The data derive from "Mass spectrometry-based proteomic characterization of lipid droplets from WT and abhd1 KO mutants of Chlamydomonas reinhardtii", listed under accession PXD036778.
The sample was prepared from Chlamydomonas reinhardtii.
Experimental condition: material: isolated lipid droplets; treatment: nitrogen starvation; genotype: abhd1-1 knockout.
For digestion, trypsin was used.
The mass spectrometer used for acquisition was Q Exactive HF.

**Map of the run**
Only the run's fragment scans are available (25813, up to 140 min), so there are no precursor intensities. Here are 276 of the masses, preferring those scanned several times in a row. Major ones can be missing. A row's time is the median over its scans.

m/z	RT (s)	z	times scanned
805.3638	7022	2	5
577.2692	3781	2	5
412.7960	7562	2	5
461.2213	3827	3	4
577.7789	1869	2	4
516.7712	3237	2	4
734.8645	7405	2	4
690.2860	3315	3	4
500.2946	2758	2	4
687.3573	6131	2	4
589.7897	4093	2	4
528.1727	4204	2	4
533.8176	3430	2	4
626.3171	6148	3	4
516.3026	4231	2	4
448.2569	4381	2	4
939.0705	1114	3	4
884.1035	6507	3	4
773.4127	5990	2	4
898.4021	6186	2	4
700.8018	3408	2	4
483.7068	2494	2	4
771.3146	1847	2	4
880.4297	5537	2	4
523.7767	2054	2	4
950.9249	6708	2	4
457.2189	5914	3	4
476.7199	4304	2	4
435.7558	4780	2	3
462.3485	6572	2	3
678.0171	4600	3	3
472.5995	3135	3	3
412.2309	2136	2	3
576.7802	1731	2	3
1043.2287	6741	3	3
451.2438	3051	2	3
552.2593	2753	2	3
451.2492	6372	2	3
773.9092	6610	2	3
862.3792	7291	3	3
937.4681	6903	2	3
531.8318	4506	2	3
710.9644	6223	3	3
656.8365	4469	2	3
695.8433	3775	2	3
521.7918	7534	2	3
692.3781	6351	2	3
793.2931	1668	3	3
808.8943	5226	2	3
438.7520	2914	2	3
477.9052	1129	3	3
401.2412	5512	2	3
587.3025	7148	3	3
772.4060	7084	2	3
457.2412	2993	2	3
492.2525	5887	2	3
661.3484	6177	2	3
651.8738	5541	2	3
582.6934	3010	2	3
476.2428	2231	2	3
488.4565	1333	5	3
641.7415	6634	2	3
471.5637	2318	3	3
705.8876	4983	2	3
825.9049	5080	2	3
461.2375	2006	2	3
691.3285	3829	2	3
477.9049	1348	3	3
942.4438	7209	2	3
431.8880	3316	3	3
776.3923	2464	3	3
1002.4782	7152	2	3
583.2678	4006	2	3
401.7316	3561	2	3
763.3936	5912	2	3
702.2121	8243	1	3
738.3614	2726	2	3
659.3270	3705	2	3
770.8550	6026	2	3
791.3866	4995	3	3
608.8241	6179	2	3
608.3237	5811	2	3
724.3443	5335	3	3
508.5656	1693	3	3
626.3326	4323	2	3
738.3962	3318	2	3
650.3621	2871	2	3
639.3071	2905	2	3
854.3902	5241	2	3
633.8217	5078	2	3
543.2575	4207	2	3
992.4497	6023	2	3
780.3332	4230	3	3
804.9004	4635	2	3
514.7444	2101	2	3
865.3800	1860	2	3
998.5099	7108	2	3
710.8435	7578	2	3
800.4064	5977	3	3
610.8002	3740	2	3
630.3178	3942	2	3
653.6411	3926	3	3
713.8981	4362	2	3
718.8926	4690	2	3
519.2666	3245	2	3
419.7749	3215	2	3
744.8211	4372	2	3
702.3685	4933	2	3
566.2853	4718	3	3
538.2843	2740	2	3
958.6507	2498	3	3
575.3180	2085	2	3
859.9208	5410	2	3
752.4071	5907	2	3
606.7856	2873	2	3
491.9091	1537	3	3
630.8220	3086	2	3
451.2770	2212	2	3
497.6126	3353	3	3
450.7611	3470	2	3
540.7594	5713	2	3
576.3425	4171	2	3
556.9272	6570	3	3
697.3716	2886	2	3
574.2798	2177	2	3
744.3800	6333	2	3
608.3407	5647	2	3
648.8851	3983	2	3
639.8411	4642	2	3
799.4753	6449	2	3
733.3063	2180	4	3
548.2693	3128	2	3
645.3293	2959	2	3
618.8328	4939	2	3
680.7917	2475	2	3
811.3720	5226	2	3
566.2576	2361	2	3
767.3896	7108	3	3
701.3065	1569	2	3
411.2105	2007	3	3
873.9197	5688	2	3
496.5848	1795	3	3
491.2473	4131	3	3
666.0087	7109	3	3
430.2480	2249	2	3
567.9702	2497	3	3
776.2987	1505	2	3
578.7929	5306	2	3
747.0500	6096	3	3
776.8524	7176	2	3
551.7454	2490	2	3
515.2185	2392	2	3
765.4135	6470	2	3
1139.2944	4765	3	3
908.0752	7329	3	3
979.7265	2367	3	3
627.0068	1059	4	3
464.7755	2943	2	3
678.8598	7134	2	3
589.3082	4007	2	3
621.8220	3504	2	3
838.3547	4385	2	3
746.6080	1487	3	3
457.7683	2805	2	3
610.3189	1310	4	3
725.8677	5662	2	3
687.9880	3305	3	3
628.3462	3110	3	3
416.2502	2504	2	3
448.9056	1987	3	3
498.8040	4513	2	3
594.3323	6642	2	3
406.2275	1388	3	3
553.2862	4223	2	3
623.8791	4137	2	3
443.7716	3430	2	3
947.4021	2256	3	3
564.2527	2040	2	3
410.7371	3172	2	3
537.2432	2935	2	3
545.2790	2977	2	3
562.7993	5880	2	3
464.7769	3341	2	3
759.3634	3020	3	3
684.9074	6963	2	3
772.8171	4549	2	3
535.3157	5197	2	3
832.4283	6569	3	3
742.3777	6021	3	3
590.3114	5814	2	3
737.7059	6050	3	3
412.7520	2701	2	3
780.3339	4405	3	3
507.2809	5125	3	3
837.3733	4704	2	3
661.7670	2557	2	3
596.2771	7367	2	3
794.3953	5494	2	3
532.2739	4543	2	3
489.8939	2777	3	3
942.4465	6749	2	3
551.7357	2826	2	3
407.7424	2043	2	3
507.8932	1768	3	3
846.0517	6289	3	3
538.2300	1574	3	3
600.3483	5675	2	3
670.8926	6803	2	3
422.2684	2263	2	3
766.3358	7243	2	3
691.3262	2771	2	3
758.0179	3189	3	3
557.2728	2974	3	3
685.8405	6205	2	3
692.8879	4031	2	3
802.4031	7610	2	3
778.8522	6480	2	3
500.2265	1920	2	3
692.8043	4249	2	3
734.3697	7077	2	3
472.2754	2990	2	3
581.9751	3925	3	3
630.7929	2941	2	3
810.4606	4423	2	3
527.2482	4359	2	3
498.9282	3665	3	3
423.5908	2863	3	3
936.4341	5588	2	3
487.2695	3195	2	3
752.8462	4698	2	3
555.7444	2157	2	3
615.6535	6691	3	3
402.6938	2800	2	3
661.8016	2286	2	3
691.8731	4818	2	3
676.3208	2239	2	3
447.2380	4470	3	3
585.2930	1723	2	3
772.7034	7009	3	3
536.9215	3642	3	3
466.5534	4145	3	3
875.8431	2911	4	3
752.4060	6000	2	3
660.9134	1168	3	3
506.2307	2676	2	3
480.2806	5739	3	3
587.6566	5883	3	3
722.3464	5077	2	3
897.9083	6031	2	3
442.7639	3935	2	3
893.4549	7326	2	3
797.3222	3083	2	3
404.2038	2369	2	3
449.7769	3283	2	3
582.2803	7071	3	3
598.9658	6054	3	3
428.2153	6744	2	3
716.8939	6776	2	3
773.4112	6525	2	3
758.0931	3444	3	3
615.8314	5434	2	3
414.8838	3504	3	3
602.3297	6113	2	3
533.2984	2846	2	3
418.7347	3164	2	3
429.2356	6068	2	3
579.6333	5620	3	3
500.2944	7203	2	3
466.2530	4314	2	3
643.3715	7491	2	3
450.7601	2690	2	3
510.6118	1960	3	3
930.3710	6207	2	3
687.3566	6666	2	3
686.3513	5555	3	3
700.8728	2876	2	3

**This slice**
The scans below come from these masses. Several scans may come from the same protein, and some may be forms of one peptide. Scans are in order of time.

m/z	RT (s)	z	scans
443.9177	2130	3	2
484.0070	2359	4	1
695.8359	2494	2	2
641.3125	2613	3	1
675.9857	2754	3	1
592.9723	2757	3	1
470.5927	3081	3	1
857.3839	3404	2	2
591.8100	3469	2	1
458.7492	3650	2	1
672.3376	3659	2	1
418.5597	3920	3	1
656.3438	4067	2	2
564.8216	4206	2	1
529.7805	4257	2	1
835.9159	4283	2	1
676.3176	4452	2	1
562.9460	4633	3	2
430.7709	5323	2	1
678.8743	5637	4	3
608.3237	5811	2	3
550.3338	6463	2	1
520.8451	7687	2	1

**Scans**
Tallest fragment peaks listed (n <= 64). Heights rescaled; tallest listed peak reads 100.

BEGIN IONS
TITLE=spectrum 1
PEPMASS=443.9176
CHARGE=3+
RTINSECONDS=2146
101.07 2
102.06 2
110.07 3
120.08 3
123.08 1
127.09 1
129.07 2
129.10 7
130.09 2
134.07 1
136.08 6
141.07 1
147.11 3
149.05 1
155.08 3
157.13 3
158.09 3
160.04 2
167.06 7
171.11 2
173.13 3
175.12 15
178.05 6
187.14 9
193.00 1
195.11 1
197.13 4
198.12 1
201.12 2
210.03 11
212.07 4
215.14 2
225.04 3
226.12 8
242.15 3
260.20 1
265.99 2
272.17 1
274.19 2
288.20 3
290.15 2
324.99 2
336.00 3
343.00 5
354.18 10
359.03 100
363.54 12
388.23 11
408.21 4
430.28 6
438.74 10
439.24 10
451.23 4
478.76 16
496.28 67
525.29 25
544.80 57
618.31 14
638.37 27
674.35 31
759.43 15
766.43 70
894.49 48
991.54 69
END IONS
Proposed peptide: GALPPQQLHNVR
Confidence in the match: secure
Also possible: n/a
Annotation: a2 (101.07), immonium H (110.07), b2 (129.07), y1-NH3 (158.09), y1 (175.12), int. PP (195.11), int. PQ-CO (198.12), int. PQ (226.12), b3 (242.15), y2 (274.19), int. PQQ (354.18), y9+++ (363.54), y3 (388.23), y7-NH3++ (439.24), int. PPQQ (451.23), y8++ (496.28), y4 (525.29), y9++ (544.80), y5 (638.37), y6 (766.43), y7 (894.49), y8 (991.54)

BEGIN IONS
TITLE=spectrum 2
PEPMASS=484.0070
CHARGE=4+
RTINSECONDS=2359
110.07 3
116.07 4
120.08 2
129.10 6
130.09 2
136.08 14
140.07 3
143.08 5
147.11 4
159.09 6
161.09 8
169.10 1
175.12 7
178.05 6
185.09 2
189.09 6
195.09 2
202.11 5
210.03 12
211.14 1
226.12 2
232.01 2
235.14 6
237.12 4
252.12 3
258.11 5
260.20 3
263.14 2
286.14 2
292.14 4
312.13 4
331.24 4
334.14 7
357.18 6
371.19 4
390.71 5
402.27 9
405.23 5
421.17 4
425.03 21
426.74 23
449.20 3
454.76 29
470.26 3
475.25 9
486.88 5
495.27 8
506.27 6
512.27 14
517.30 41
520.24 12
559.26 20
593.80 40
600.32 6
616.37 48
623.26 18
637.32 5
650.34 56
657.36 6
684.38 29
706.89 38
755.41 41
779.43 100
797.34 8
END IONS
Proposed peptide: QTPGHLIYDKYASQRR
Confidence in the match: probable
Also possible: n/a
Annotation: immonium H (110.07), immonium Y (136.08), y1 (175.12), b5-H2O++ (252.12), int. PGH (292.14), y6++ (390.71), int. PGHL (405.23), y7++ (454.76), y8++ (512.27), y9++ (593.80), y10++ (650.34), y11++ (706.89)

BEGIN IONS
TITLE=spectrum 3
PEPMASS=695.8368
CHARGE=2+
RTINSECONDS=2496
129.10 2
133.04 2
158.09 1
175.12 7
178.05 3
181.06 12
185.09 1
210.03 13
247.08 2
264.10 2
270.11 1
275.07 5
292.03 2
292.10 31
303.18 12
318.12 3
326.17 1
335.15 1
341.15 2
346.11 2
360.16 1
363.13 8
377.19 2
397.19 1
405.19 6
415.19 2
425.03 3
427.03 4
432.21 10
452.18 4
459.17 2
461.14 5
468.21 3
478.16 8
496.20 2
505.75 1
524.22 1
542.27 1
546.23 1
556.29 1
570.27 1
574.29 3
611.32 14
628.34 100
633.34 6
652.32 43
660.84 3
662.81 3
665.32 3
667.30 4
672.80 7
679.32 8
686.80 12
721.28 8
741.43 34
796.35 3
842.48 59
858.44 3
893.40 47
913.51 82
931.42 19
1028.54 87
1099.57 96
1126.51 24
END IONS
Proposed peptide: M(+31.99)QADATLPVEQR
Confidence in the match: probable
Also possible: n/a
Annotation: y1-NH3 (158.09), y1 (175.12), a2 (264.10), b2-NH3 (275.07), b2 (292.10), y2 (303.18), b3-NH3 (346.11), b3 (363.13), b4-NH3 (461.14), b4 (478.16), y5-NH3 (611.32), y5 (628.34), y6 (741.43), y7 (842.48), y8 (913.51), y9 (1028.54), y10 (1099.57)

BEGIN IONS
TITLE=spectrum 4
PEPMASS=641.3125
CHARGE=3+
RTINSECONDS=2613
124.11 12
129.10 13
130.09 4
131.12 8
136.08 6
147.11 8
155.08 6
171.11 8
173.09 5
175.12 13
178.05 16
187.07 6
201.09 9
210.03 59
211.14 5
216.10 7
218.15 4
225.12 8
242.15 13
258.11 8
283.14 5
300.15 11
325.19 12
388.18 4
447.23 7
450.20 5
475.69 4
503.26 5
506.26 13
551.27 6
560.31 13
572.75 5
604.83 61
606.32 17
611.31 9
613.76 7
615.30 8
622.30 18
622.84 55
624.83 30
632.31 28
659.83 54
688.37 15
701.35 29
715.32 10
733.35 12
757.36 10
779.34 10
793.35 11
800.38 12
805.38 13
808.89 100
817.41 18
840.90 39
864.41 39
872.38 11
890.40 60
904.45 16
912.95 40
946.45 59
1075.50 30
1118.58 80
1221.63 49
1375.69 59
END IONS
Proposed peptide: LQSQM(+15.99)AELEDRVSNSAK
Confidence in the match: probable
Also possible: n/a
Annotation: y1-H2O (129.10), y1-NH3 (130.09), y1 (147.11), y2 (218.15), b2-NH3 (225.12), b2 (242.15), y5 (506.26), y12++ (659.83), y13-CH4SO++ (701.35), y13++ (733.35), b14-H2O++ (800.38), y15-CH4SO++ (808.89), y15++ (840.90), y10 (1118.58)

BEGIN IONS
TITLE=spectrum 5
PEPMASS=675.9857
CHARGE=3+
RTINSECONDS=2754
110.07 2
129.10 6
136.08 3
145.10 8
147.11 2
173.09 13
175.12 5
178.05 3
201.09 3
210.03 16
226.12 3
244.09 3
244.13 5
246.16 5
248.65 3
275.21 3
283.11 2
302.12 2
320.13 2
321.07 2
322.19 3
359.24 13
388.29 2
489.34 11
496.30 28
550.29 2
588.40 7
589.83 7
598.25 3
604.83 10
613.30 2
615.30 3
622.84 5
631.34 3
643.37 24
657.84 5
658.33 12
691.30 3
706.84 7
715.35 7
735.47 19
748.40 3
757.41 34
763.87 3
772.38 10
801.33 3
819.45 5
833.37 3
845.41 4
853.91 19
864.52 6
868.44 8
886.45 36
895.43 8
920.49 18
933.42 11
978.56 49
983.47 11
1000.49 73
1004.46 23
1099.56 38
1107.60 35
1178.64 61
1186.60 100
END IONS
Proposed peptide: ATM(+15.99)YNDKSVNENFHIAR
Confidence in the match: secure
Also possible: n/a
Annotation: immonium H (110.07), immonium Y (136.08), a2 (145.10), b2 (173.09), y1 (175.12), int. NE (244.09), y2 (246.16), y4++ (248.65), b3-H2O (302.12), b3 (320.13), y5++ (322.19), y3 (359.24), y4 (496.30), y9++ (550.29), y5 (643.37), y11++ (657.84), y12++ (715.35), y6 (757.41), y13-NH3++ (763.87), y13++ (772.38), y14-NH3++ (845.41), y14++ (853.91), y7-H2O (868.44), y7 (886.45), y8-NH3 (983.47), y8 (1000.49), y9 (1099.56), y10 (1186.60)
Likely co-fragmented peptide: TAAENEFVTLKK (2+, m/z 675.87): y1 (147.11), b3 (244.13), y2 (275.21), y3 (388.29), y5 (588.40), y6 (735.47), y7 (864.52), y8 (978.56), y9 (1107.60), y10 (1178.64)

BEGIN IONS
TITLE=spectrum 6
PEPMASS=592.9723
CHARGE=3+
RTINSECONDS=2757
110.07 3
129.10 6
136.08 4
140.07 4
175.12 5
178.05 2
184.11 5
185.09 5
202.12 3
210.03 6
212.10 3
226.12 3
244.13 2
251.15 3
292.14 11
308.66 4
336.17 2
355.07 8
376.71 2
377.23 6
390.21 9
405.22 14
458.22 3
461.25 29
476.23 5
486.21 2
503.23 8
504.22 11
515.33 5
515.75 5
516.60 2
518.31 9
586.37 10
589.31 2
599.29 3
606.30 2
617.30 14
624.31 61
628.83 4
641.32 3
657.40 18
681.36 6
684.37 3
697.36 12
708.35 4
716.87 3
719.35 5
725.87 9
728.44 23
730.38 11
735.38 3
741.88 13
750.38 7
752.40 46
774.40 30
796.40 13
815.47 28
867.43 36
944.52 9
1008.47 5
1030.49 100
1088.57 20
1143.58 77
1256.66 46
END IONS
Against scan 2, this peptide measures about 156.10 Da lighter. Shared peaks include that scan's y1. Moved by the same mass, divided by the ion's charge: scan 2's y7++ to 376.71 (y6++ here), y9++ to 515.75 (y8++ here), y11++ to 628.83 (y10++ here).
Proposed peptide: QTPGHLIYDKYASQR
Confidence in the match: secure
Also possible: n/a
Annotation: immonium H (110.07), immonium Y (136.08), y1 (175.12), a2 (202.12), b2-H2O (212.10), int. DK (244.13), int. HL (251.15), int. PGH (292.14), b6-H2O++ (308.66), y6++ (376.71), y3 (390.21), int. PGHL (405.22), y4 (461.25), b5-H2O (503.23), b5-NH3 (504.22), y8++ (515.75), y13+++ (516.60), int. PGHLI (518.31), y5-H2O (606.30), b6-NH3 (617.30), y5 (624.31), y10++ (628.83), y11++ (697.36), y12-H2O++ (716.87), y12++ (725.87), b7-NH3 (730.38), y6-NH3 (735.38), y6 (752.40), y13++ (774.40), y7 (867.43), b9-NH3 (1008.47), y8 (1030.49), y9 (1143.58), y10 (1256.66)

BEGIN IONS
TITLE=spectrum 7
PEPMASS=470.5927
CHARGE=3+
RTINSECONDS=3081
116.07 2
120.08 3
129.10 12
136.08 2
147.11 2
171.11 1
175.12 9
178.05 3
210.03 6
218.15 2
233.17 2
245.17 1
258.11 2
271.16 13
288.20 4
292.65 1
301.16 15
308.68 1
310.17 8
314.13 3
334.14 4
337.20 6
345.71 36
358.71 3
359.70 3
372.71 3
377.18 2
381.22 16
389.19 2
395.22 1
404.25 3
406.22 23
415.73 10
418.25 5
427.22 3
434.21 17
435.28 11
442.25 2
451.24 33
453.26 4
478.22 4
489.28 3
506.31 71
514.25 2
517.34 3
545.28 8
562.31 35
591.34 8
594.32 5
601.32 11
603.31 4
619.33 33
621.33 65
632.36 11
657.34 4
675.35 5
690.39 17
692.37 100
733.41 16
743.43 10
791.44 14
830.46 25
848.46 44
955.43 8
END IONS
Proposed peptide: RNYKGVADAFIR
Confidence in the match: secure
Also possible: n/a
Annotation: immonium F (120.08), immonium Y (136.08), int. VA (171.11), y1 (175.12), int. ADA (258.11), y2 (288.20), b5-H2O++ (301.16), b5++ (310.17), int. DAF (334.14), b6++ (359.70), a3 (406.22), y8-H2O++ (415.73), y3-NH3 (418.25), b3 (434.21), y3 (435.28), y4-NH3 (489.28), y4 (506.31), b4-NH3 (545.28), b4 (562.31), a5 (591.34), b5-H2O (601.32), b5 (619.33), y5 (621.33), y6-NH3 (675.35), y6 (692.37), y7 (791.44), y8-H2O (830.46), y8 (848.46)

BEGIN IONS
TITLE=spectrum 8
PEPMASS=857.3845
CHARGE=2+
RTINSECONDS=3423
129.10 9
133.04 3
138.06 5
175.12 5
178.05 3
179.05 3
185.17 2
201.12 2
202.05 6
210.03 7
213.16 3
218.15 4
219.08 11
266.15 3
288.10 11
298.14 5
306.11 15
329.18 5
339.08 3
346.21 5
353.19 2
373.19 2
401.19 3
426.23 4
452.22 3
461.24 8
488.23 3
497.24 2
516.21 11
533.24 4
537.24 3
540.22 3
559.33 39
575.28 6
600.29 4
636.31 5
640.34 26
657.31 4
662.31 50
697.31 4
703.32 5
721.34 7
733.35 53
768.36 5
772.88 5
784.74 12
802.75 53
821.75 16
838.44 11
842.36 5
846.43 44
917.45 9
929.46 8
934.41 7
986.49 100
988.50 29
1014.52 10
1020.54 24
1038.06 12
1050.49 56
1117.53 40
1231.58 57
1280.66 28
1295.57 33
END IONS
Proposed peptide: AM(+15.99)SLNMGM(+15.99)LASNDQAK
Confidence in the match: secure
Also possible: n/a
Annotation: y1-H2O (129.10), y2-NH3 (201.12), y2 (218.15), b2 (219.08), b3-H2O (288.10), b3 (306.11), y3-NH3 (329.18), y3 (346.21), b4-H2O (401.19), y4 (461.24), y9-H2O++ (488.23), y9++ (497.24), b5-NH3 (516.21), b5 (533.24), y5 (575.28), b6-CH4SO (600.29), y6 (662.31), y7 (733.35), y8 (846.43), y10-CH4SO (986.49), y10 (1050.49), y11-CH4SO (1117.53), y12-CH4SO (1231.58), y12 (1295.57)

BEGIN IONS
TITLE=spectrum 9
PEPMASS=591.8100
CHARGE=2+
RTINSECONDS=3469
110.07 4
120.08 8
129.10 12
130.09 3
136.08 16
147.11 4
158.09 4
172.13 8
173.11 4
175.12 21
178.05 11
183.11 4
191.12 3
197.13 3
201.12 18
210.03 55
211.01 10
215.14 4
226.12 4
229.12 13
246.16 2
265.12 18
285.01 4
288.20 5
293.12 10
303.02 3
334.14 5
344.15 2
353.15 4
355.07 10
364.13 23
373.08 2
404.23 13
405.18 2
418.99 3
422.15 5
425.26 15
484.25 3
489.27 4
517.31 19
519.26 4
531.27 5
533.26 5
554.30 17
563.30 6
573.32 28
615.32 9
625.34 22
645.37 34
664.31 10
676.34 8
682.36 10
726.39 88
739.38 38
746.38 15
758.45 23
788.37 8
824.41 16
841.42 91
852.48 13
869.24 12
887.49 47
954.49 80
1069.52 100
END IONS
Proposed peptide: IDLDTAEHLR
Confidence in the match: secure
Also possible: n/a
Annotation: immonium H (110.07), y1-NH3 (158.09), y1 (175.12), a2 (201.12), b2 (229.12), y2 (288.20), int. DLD (344.15), y3 (425.26), y4 (554.30), y5 (625.34), y6 (726.39), y7 (841.42), y8 (954.49), y9 (1069.52)

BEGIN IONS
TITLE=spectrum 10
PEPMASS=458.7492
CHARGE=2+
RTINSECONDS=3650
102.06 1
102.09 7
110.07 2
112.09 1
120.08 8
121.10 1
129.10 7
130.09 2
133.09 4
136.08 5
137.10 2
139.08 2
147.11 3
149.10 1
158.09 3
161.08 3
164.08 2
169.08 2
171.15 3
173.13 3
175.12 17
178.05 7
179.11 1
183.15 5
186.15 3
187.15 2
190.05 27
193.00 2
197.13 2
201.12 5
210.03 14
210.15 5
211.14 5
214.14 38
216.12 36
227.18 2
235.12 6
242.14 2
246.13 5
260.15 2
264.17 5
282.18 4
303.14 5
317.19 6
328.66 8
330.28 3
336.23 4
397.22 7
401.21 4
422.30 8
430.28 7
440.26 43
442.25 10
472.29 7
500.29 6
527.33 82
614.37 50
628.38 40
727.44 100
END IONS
Proposed peptide: (+42.01)-M(+15.99)LSPIAAR
Confidence in the match: secure
Also possible: n/a
Annotation: immonium R-NH3 (112.09), y1-NH3 (158.09), int. LS-CO (173.13), y1 (175.12), int. PI-CO (183.15), b1 (190.05), int. LS (201.12), int. PI (211.14), y5++ (264.17), int. PIA (282.18), b2 (303.14), y3 (317.19), y4 (430.28), y5 (527.33), y6 (614.37), y7 (727.44)

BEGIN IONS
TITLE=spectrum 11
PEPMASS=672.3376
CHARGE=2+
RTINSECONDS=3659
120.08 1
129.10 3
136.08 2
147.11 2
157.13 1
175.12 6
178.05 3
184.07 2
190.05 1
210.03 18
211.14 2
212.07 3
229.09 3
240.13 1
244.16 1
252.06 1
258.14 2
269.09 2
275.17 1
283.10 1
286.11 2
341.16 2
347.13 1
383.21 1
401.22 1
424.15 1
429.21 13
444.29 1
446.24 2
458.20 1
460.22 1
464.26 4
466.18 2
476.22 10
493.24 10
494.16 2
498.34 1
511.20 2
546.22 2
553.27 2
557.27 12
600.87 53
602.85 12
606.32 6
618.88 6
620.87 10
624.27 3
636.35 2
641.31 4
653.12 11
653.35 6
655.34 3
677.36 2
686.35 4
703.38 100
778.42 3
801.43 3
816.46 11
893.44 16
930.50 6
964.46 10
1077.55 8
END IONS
Proposed peptide: NNGQNLPLW(+31.99)QK
Confidence in the match: probable
Also possible: n/a
Annotation: y1-H2O (129.10), y1 (147.11), int. LP (211.14), b2-NH3 (212.07), b2 (229.09), y2-NH3 (258.14), b3-NH3 (269.09), y2 (275.17), b3 (286.11), int. W(+31.99)Q (347.13), int. PLW(+31.99) (429.21), int. LW(+31.99)Q (460.22), y3-NH3 (476.22), y3 (493.24), b5-NH3 (511.20), int. PLW(+31.99)Q (557.27), y4 (606.32), b6-NH3 (624.27), b6 (641.31), y5-NH3 (686.35), y5 (703.38), y6 (816.46), y7 (930.50)

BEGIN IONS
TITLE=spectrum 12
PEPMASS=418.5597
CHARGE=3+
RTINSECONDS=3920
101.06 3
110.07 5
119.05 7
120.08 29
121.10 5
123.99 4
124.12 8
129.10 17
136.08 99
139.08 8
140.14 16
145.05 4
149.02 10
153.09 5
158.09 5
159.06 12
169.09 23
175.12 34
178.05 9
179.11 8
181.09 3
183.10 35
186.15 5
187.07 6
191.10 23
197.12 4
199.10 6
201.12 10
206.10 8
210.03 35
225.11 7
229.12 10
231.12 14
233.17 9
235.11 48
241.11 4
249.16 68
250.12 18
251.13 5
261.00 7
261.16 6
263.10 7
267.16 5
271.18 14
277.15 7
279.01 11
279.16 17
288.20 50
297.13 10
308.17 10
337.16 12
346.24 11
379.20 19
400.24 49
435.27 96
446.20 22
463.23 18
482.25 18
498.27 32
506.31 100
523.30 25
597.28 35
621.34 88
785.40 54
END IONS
Compared with scan 7, this peptide measures about 156.10 Da lighter. The peaks in common include scan 7's y1, y2, y3, y4 and y5. Moved by the same mass: scan 7's b5 to 463.23 (b4 here).
Proposed peptide: NYKGVADAFIR
Confidence in the match: secure
Also possible: n/a
Annotation: immonium F (120.08), immonium Y (136.08), y1-NH3 (158.09), y1 (175.12), int. AD (187.07), int. FI-CO (233.17), a2 (250.12), int. FI (261.16), y2-NH3 (271.18), y2 (288.20), y3 (435.27), b4-NH3 (446.20), b4 (463.23), y4 (506.31), y5 (621.34)

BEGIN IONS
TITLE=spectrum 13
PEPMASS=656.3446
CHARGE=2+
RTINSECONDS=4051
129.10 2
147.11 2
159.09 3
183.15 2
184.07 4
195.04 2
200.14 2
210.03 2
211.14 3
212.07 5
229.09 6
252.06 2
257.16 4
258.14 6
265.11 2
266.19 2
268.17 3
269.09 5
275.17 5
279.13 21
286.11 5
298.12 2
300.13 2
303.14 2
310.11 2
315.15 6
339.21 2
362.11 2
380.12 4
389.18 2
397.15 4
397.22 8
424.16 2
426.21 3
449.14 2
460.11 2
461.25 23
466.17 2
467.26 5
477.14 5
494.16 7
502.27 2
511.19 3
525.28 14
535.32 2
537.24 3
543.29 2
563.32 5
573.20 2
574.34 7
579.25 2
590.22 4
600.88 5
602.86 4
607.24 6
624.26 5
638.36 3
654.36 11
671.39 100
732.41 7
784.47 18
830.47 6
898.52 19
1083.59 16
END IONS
Relative to scan 11, this peptide measures about 31.99 Da lighter. Shared peaks include scan 11's b2, b3, y1 and y2. Moved by the same mass: scan 11's y3 to 461.25, y4 to 574.34, y5 to 671.39, y6 to 784.47, y7 to 898.52.
Proposed peptide: NNGQNLPLWQK
Confidence in the match: secure
Also possible: n/a
Annotation: y1-H2O (129.10), y1 (147.11), immonium W (159.09), int. LP-CO (183.15), int. LP (211.14), b2-NH3 (212.07), b2 (229.09), y2-H2O (257.16), y2-NH3 (258.14), b3-NH3 (269.09), y2 (275.17), b3 (286.11), int. NGQ (300.13), int. WQ (315.15), b4-NH3 (397.15), int. PLW (397.22), y3 (461.25), b5-NH3 (511.19), int. PLWQ (525.28), y4 (574.34), y5-NH3 (654.36), y5 (671.39), y6 (784.47), y7 (898.52), y9 (1083.59)

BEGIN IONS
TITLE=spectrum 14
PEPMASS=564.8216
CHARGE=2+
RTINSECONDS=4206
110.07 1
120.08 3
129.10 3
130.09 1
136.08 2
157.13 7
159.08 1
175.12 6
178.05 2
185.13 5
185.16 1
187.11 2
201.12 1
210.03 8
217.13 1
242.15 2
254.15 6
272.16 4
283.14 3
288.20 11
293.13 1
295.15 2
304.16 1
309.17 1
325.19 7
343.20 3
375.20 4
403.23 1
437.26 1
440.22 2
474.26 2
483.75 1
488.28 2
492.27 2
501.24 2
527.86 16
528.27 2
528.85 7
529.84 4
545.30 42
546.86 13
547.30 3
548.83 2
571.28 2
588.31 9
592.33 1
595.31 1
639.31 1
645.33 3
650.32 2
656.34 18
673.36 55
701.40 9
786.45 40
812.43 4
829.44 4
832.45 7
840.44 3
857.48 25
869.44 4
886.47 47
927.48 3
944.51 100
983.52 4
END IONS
Proposed peptide: ALSAIQGLAER
Confidence in the match: secure
Also possible: n/a
Annotation: a2 (157.13), int. SA (159.08), y1 (175.12), b2 (185.13), int. LS (201.12), int. IQ (242.15), b3-H2O (254.15), b3 (272.16), y2 (304.16), b4-H2O (325.19), b4 (343.20), y3 (375.20), y4 (488.28), y5-NH3 (528.27), y5 (545.30), y6-NH3 (656.34), y6 (673.36), y7 (786.45), y8 (857.48), y9 (944.51)
Likely co-fragmented peptide: FPGQLNADLR (2+, m/z 565.80): y2 (288.20), y3 (403.23), y4 (474.26), y5 (588.31), y6 (701.40), y8 (886.47)

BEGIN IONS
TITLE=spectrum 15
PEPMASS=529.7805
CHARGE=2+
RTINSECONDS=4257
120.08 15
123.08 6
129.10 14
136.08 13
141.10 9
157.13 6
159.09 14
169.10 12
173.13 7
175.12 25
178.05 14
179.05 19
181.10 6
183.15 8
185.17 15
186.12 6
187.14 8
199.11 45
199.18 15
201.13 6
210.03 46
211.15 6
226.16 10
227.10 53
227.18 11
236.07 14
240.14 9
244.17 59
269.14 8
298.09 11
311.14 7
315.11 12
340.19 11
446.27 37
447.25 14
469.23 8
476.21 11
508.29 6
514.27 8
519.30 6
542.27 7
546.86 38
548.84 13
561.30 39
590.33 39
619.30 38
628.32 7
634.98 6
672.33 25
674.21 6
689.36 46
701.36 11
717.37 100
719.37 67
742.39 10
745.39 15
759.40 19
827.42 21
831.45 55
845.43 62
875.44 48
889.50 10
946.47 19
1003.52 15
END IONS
Proposed peptide: (+26.02)-EAIEAAGFPK
Confidence in the match: probable
Also possible: n/a
Annotation: immonium F (120.08), y1-H2O (129.10), a2 (199.11), y2-H2O (226.16), b2 (227.10), y2 (244.17), b3 (340.19), b4 (469.23), y5 (519.30), y6 (590.33), y7-H2O (701.36), y7 (719.37)

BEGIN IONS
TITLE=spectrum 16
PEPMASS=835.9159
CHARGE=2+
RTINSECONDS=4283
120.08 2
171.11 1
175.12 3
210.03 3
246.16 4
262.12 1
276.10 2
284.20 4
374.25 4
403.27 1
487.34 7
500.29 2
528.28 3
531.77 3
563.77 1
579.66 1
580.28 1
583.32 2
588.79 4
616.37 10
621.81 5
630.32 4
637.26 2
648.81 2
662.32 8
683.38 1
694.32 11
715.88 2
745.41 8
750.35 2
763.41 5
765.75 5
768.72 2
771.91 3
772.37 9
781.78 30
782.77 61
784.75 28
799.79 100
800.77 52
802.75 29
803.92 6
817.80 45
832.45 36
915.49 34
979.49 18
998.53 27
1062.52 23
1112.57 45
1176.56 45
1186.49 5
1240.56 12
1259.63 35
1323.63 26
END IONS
Proposed peptide: LGIFNM(+15.99)M(+15.99)SEELKAR
Confidence in the match: secure
Also possible: n/a
Annotation: immonium F (120.08), b2 (171.11), y1 (175.12), y2 (246.16), b3 (284.20), y3 (374.25), y4 (487.34), b5-NH3 (528.28), y9++ (563.77), y5 (616.37), y11-CH4SO++ (662.32), y11++ (694.32), y6 (745.41), p-CH4SO++ (803.92), y7 (832.45), y8-CH4SO (915.49), y8 (979.49), y9-CH4SO (1062.52), y10-CH4SO (1176.56), y10 (1240.56), y11-CH4SO (1323.63)

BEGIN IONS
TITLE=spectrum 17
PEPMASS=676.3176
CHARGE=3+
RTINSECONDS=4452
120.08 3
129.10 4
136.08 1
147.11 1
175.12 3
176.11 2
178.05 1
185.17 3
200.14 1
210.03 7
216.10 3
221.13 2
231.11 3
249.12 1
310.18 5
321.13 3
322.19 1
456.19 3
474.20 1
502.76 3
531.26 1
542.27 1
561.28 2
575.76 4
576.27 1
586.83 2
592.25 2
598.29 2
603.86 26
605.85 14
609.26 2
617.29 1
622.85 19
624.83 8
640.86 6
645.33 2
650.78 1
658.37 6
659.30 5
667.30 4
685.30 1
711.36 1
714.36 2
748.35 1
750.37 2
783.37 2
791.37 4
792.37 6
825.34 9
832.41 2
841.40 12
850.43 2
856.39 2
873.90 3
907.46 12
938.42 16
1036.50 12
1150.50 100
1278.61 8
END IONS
Proposed peptide: FTSQVDAKPDLSEW(+31.99)TDR
Confidence in the match: probable
Also possible: n/a
Annotation: immonium F (120.08), y1 (175.12), int. AK (200.14), int. SQ (216.10), a2 (221.13), b2-H2O (231.11), b2 (249.12), y9++ (575.76), y4 (609.26), b12++ (645.33), y6 (825.34), y7 (938.42), y9 (1150.50), y10 (1278.61)

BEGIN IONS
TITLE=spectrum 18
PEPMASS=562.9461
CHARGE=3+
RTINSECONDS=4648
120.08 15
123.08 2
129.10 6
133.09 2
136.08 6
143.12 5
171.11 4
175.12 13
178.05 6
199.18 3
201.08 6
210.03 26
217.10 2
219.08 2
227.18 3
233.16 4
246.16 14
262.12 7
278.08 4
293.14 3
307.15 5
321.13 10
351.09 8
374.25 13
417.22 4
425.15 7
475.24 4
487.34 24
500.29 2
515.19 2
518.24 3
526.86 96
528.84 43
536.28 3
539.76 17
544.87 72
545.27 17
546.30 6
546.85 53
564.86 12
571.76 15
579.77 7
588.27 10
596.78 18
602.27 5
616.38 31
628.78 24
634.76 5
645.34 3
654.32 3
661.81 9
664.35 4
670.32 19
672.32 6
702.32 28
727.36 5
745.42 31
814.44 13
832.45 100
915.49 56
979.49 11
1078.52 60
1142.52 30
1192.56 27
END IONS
Relative to scan 16, this peptide measures about 16.00 Da heavier. The peaks in common include that scan's y1, y2, y3, y4, y5, y6, y7 and y8. Shifted by that mass, divided by the ion's charge: scan 16's y9++ to 571.76, y11++ to 702.32.
Proposed peptide: LGIFNM(+31.99)M(+15.99)SEELKAR
Confidence in the match: probable
Also possible: n/a
Annotation: immonium F (120.08), a2 (143.12), b2 (171.11), y1 (175.12), y2 (246.16), y3 (374.25), int. FNM(+31.99) (425.15), y4 (487.34), y9-CH4SO++ (539.76), y9++ (571.76), y10-CH4SO++ (596.78), y5 (616.38), y10++ (628.78), y11-CH4SO++ (670.32), y11++ (702.32), y6 (745.42), y7-H2O (814.44), y7 (832.45), y8-CH4SO (915.49), y8 (979.49), y9-CH4SO (1078.52), y9 (1142.52), y10-CH4SO (1192.56)

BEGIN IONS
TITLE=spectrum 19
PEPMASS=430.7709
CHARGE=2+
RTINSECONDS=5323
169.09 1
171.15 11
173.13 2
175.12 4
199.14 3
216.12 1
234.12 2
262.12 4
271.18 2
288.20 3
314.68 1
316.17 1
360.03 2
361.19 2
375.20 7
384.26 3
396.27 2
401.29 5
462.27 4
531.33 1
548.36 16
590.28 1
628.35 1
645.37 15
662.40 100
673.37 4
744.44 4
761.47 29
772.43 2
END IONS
Proposed peptide: VVNFLLR
Confidence in the match: secure
Also possible: n/a
Annotation: a2 (171.15), y1 (175.12), b2 (199.14), int. NF-CO (234.12), int. NF (262.12), y2-NH3 (271.18), y2 (288.20), int. VNF (361.19), int. NFL (375.20), y3-NH3 (384.26), y3 (401.29), y4-NH3 (531.33), y4 (548.36), y5-NH3 (645.37), y5 (662.40), y6-NH3 (744.44), y6 (761.47)

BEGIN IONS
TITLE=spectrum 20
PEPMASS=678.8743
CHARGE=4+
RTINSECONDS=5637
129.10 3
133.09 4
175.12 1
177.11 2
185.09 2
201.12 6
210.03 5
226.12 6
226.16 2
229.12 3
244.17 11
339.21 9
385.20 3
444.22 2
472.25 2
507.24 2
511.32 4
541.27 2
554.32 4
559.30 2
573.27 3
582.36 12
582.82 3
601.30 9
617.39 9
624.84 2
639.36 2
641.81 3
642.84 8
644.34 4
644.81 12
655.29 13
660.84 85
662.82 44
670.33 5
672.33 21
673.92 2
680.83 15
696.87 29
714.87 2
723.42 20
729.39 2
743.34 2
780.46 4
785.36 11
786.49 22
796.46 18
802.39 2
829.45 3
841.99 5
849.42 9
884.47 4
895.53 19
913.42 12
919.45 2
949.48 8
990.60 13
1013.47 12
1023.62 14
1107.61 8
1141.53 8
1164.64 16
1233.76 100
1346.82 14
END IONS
Proposed peptide: VEDTRAPPM(+15.99)QPQLPLKVVDAGPLPK
Confidence in the match: secure
Also possible: n/a
Annotation: y1-H2O (129.10), a2 (201.12), int. QP (226.12), y2-H2O (226.16), b2 (229.12), y2 (244.17), b7++ (385.20), int. DTRA (444.22), b9++ (507.24), y5 (511.32), y6 (582.36), b5 (601.30), y12++ (617.39), a6 (644.34), b6 (672.33), y13++ (673.92), y15++ (786.49), y8 (796.46), y16-NH3++ (841.99), b8-NH3 (849.42), y9 (895.53), b9-CH4SO (949.48), b9 (1013.47), y10 (1023.62), b10 (1141.53), y12 (1233.76)

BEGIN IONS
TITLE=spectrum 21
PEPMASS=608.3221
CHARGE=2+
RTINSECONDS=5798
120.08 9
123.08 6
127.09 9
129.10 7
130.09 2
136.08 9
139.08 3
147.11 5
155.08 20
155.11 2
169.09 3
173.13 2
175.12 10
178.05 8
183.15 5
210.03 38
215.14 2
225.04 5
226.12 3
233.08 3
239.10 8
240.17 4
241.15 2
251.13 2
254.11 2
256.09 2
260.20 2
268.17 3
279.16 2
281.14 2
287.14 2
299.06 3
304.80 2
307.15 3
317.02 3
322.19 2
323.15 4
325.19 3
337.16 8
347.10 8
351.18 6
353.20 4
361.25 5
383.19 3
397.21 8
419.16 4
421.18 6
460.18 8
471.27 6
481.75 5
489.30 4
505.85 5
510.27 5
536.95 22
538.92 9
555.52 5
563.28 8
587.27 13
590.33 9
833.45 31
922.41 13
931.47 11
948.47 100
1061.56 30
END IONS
Proposed peptide: GPIDC(+57.02)ALQTLK
Confidence in the match: secure
Also possible: n/a
Annotation: a2 (127.09), y1-H2O (129.10), y1-NH3 (130.09), y1 (147.11), b2 (155.08), int. TL (215.14), a3 (240.17), y2 (260.20), b3 (268.17), int. DC(+57.02)A (347.10), y3 (361.25), b4 (383.19), int. IDC(+57.02)A (460.18), y4 (489.30), y7 (833.45), y8-NH3 (931.47), y8 (948.47), y9 (1061.56)

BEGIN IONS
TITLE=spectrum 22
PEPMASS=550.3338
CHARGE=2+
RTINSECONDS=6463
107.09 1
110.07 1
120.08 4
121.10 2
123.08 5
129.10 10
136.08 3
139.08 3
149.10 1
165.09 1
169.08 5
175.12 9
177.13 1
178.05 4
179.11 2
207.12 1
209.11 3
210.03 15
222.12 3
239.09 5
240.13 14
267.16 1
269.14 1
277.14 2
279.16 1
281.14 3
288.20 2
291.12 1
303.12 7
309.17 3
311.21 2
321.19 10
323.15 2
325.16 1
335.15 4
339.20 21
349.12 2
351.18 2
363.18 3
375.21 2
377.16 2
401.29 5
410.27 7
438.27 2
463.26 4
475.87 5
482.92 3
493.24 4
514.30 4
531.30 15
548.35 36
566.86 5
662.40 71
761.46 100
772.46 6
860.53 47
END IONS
Relative to scan 19, this peptide measures about 239.13 Da heavier. Shared peaks include that scan's y1, y2, y3, y4, y5 and y6. Shifted by that mass: that scan's b2 to 438.27 (b4 here).
Proposed peptide: (-17.03)-QKVVNFLLR
Confidence in the match: secure
Also possible: n/a
Annotation: immonium F (120.08), y1 (175.12), b2-H2O (222.12), b2 (240.13), y2 (288.20), a3 (311.21), b3-H2O (321.19), b3 (339.20), y3 (401.29), a4 (410.27), b4 (438.27), y4 (548.35), y5 (662.40), y6 (761.46), y7 (860.53)

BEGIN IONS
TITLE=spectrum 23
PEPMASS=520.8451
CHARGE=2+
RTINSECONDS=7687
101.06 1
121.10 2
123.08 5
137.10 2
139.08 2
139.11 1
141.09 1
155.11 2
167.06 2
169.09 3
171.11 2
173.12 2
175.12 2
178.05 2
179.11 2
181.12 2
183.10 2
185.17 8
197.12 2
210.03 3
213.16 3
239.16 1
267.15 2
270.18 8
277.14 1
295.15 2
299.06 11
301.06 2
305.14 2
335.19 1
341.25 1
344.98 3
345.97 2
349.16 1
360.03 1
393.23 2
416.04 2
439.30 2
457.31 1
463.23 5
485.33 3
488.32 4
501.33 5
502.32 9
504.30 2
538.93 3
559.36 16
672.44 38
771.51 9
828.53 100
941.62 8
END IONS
Proposed peptide: VLGVLASILR
Confidence in the match: secure
Also possible: n/a
Annotation: y1 (175.12), a2 (185.17), b2 (213.16), b3 (270.18), y4 (488.32), y5 (559.36), y6 (672.44), y7 (771.51), y8 (828.53), y9 (941.62)

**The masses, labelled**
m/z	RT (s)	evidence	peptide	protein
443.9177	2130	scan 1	GALPPQQLHNVR	Phosphodiesterase (A0A2K3D180)
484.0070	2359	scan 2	QTPGHLIYDKYASQRR	Phosphodiesterase (A0A2K3D180)
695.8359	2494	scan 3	M(+31.99)QADATLPVEQR	Mitochondrial substrate carrier protein (A0A2K3CVN0)
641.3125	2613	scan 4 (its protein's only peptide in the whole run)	LQSQM(+15.99)AELEDRVSNSAK	EZY14 (rests on one peptide)
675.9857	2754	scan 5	ATM(+15.99)YNDKSVNENFHIAR	Phosphodiesterase (A0A2K3D180)
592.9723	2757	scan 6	QTPGHLIYDKYASQR	Phosphodiesterase (A0A2K3D180)
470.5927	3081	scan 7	RNYKGVADAFIR	Mitochondrial substrate carrier protein (A0A2K3CVN0)
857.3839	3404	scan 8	AM(+15.99)SLNMGM(+15.99)LASNDQAK	Mitochondrial substrate carrier protein (A0A2K3CVN0)
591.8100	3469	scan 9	IDLDTAEHLR	Phosphodiesterase (A0A2K3D180)
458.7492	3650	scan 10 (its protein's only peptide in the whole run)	(+42.01)-M(+15.99)LSPIAAR	Major facilitator superfamily (MFS) profile domain-containing protein (A8J3N0) (rests on one peptide)
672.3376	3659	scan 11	NNGQNLPLW(+31.99)QK	Mitochondrial substrate carrier protein (A0A2K3CVN0)
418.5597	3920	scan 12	NYKGVADAFIR	Mitochondrial substrate carrier protein (A0A2K3CVN0)
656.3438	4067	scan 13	NNGQNLPLWQK	Mitochondrial substrate carrier protein (A0A2K3CVN0)
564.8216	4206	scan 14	ALSAIQGLAER	Polycystin cation channel PKD1/PKD2 domain-containing protein (A0A2K3CPX6)
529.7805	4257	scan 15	(+26.02)-EAIEAAGFPK	Mitochondrial substrate carrier protein (A0A2K3CVN0)
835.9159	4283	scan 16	LGIFNM(+15.99)M(+15.99)SEELKAR	Mitochondrial substrate carrier protein (A0A2K3CVN0)
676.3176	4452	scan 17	FTSQVDAKPDLSEW(+31.99)TDR	Phosphodiesterase (A0A2K3D180)
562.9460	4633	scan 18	LGIFNM(+31.99)M(+15.99)SEELKAR	Mitochondrial substrate carrier protein (A0A2K3CVN0)
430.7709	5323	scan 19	VVNFLLR	Phosphodiesterase (A0A2K3D180)
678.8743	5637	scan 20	VEDTRAPPM(+15.99)QPQLPLKVVDAGPLPK	Phosphodiesterase (A0A2K3D180)
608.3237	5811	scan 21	GPIDC(+57.02)ALQTLK	Mitochondrial substrate carrier protein (A0A2K3CVN0)
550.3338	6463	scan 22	(-17.03)-QKVVNFLLR	Phosphodiesterase (A0A2K3D180)
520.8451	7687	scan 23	VLGVLASILR	Phosphodiesterase (A0A2K3D180)

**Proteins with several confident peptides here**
- Scans 1, 2, 5, 6, 9, 17, 19, 20, 22 and 23: 10 peptides of Phosphodiesterase (CHLRE_13g603000v5, A0A2K3D180). These scans cover residues 2-11, 27-36, 41-52, 87-102, 153-161, 233-249, 297-313 and 457-481 of its 484 residues.
- Scans 3, 7, 8, 11, 12, 13, 15, 16, 18 and 21: 8 peptides of Mitochondrial substrate carrier protein (CHLRE_16g672650v5, A0A2K3CVN0). These scans cover residues 60-84, 109-132, 153-178 and 224-234 of its 275 residues.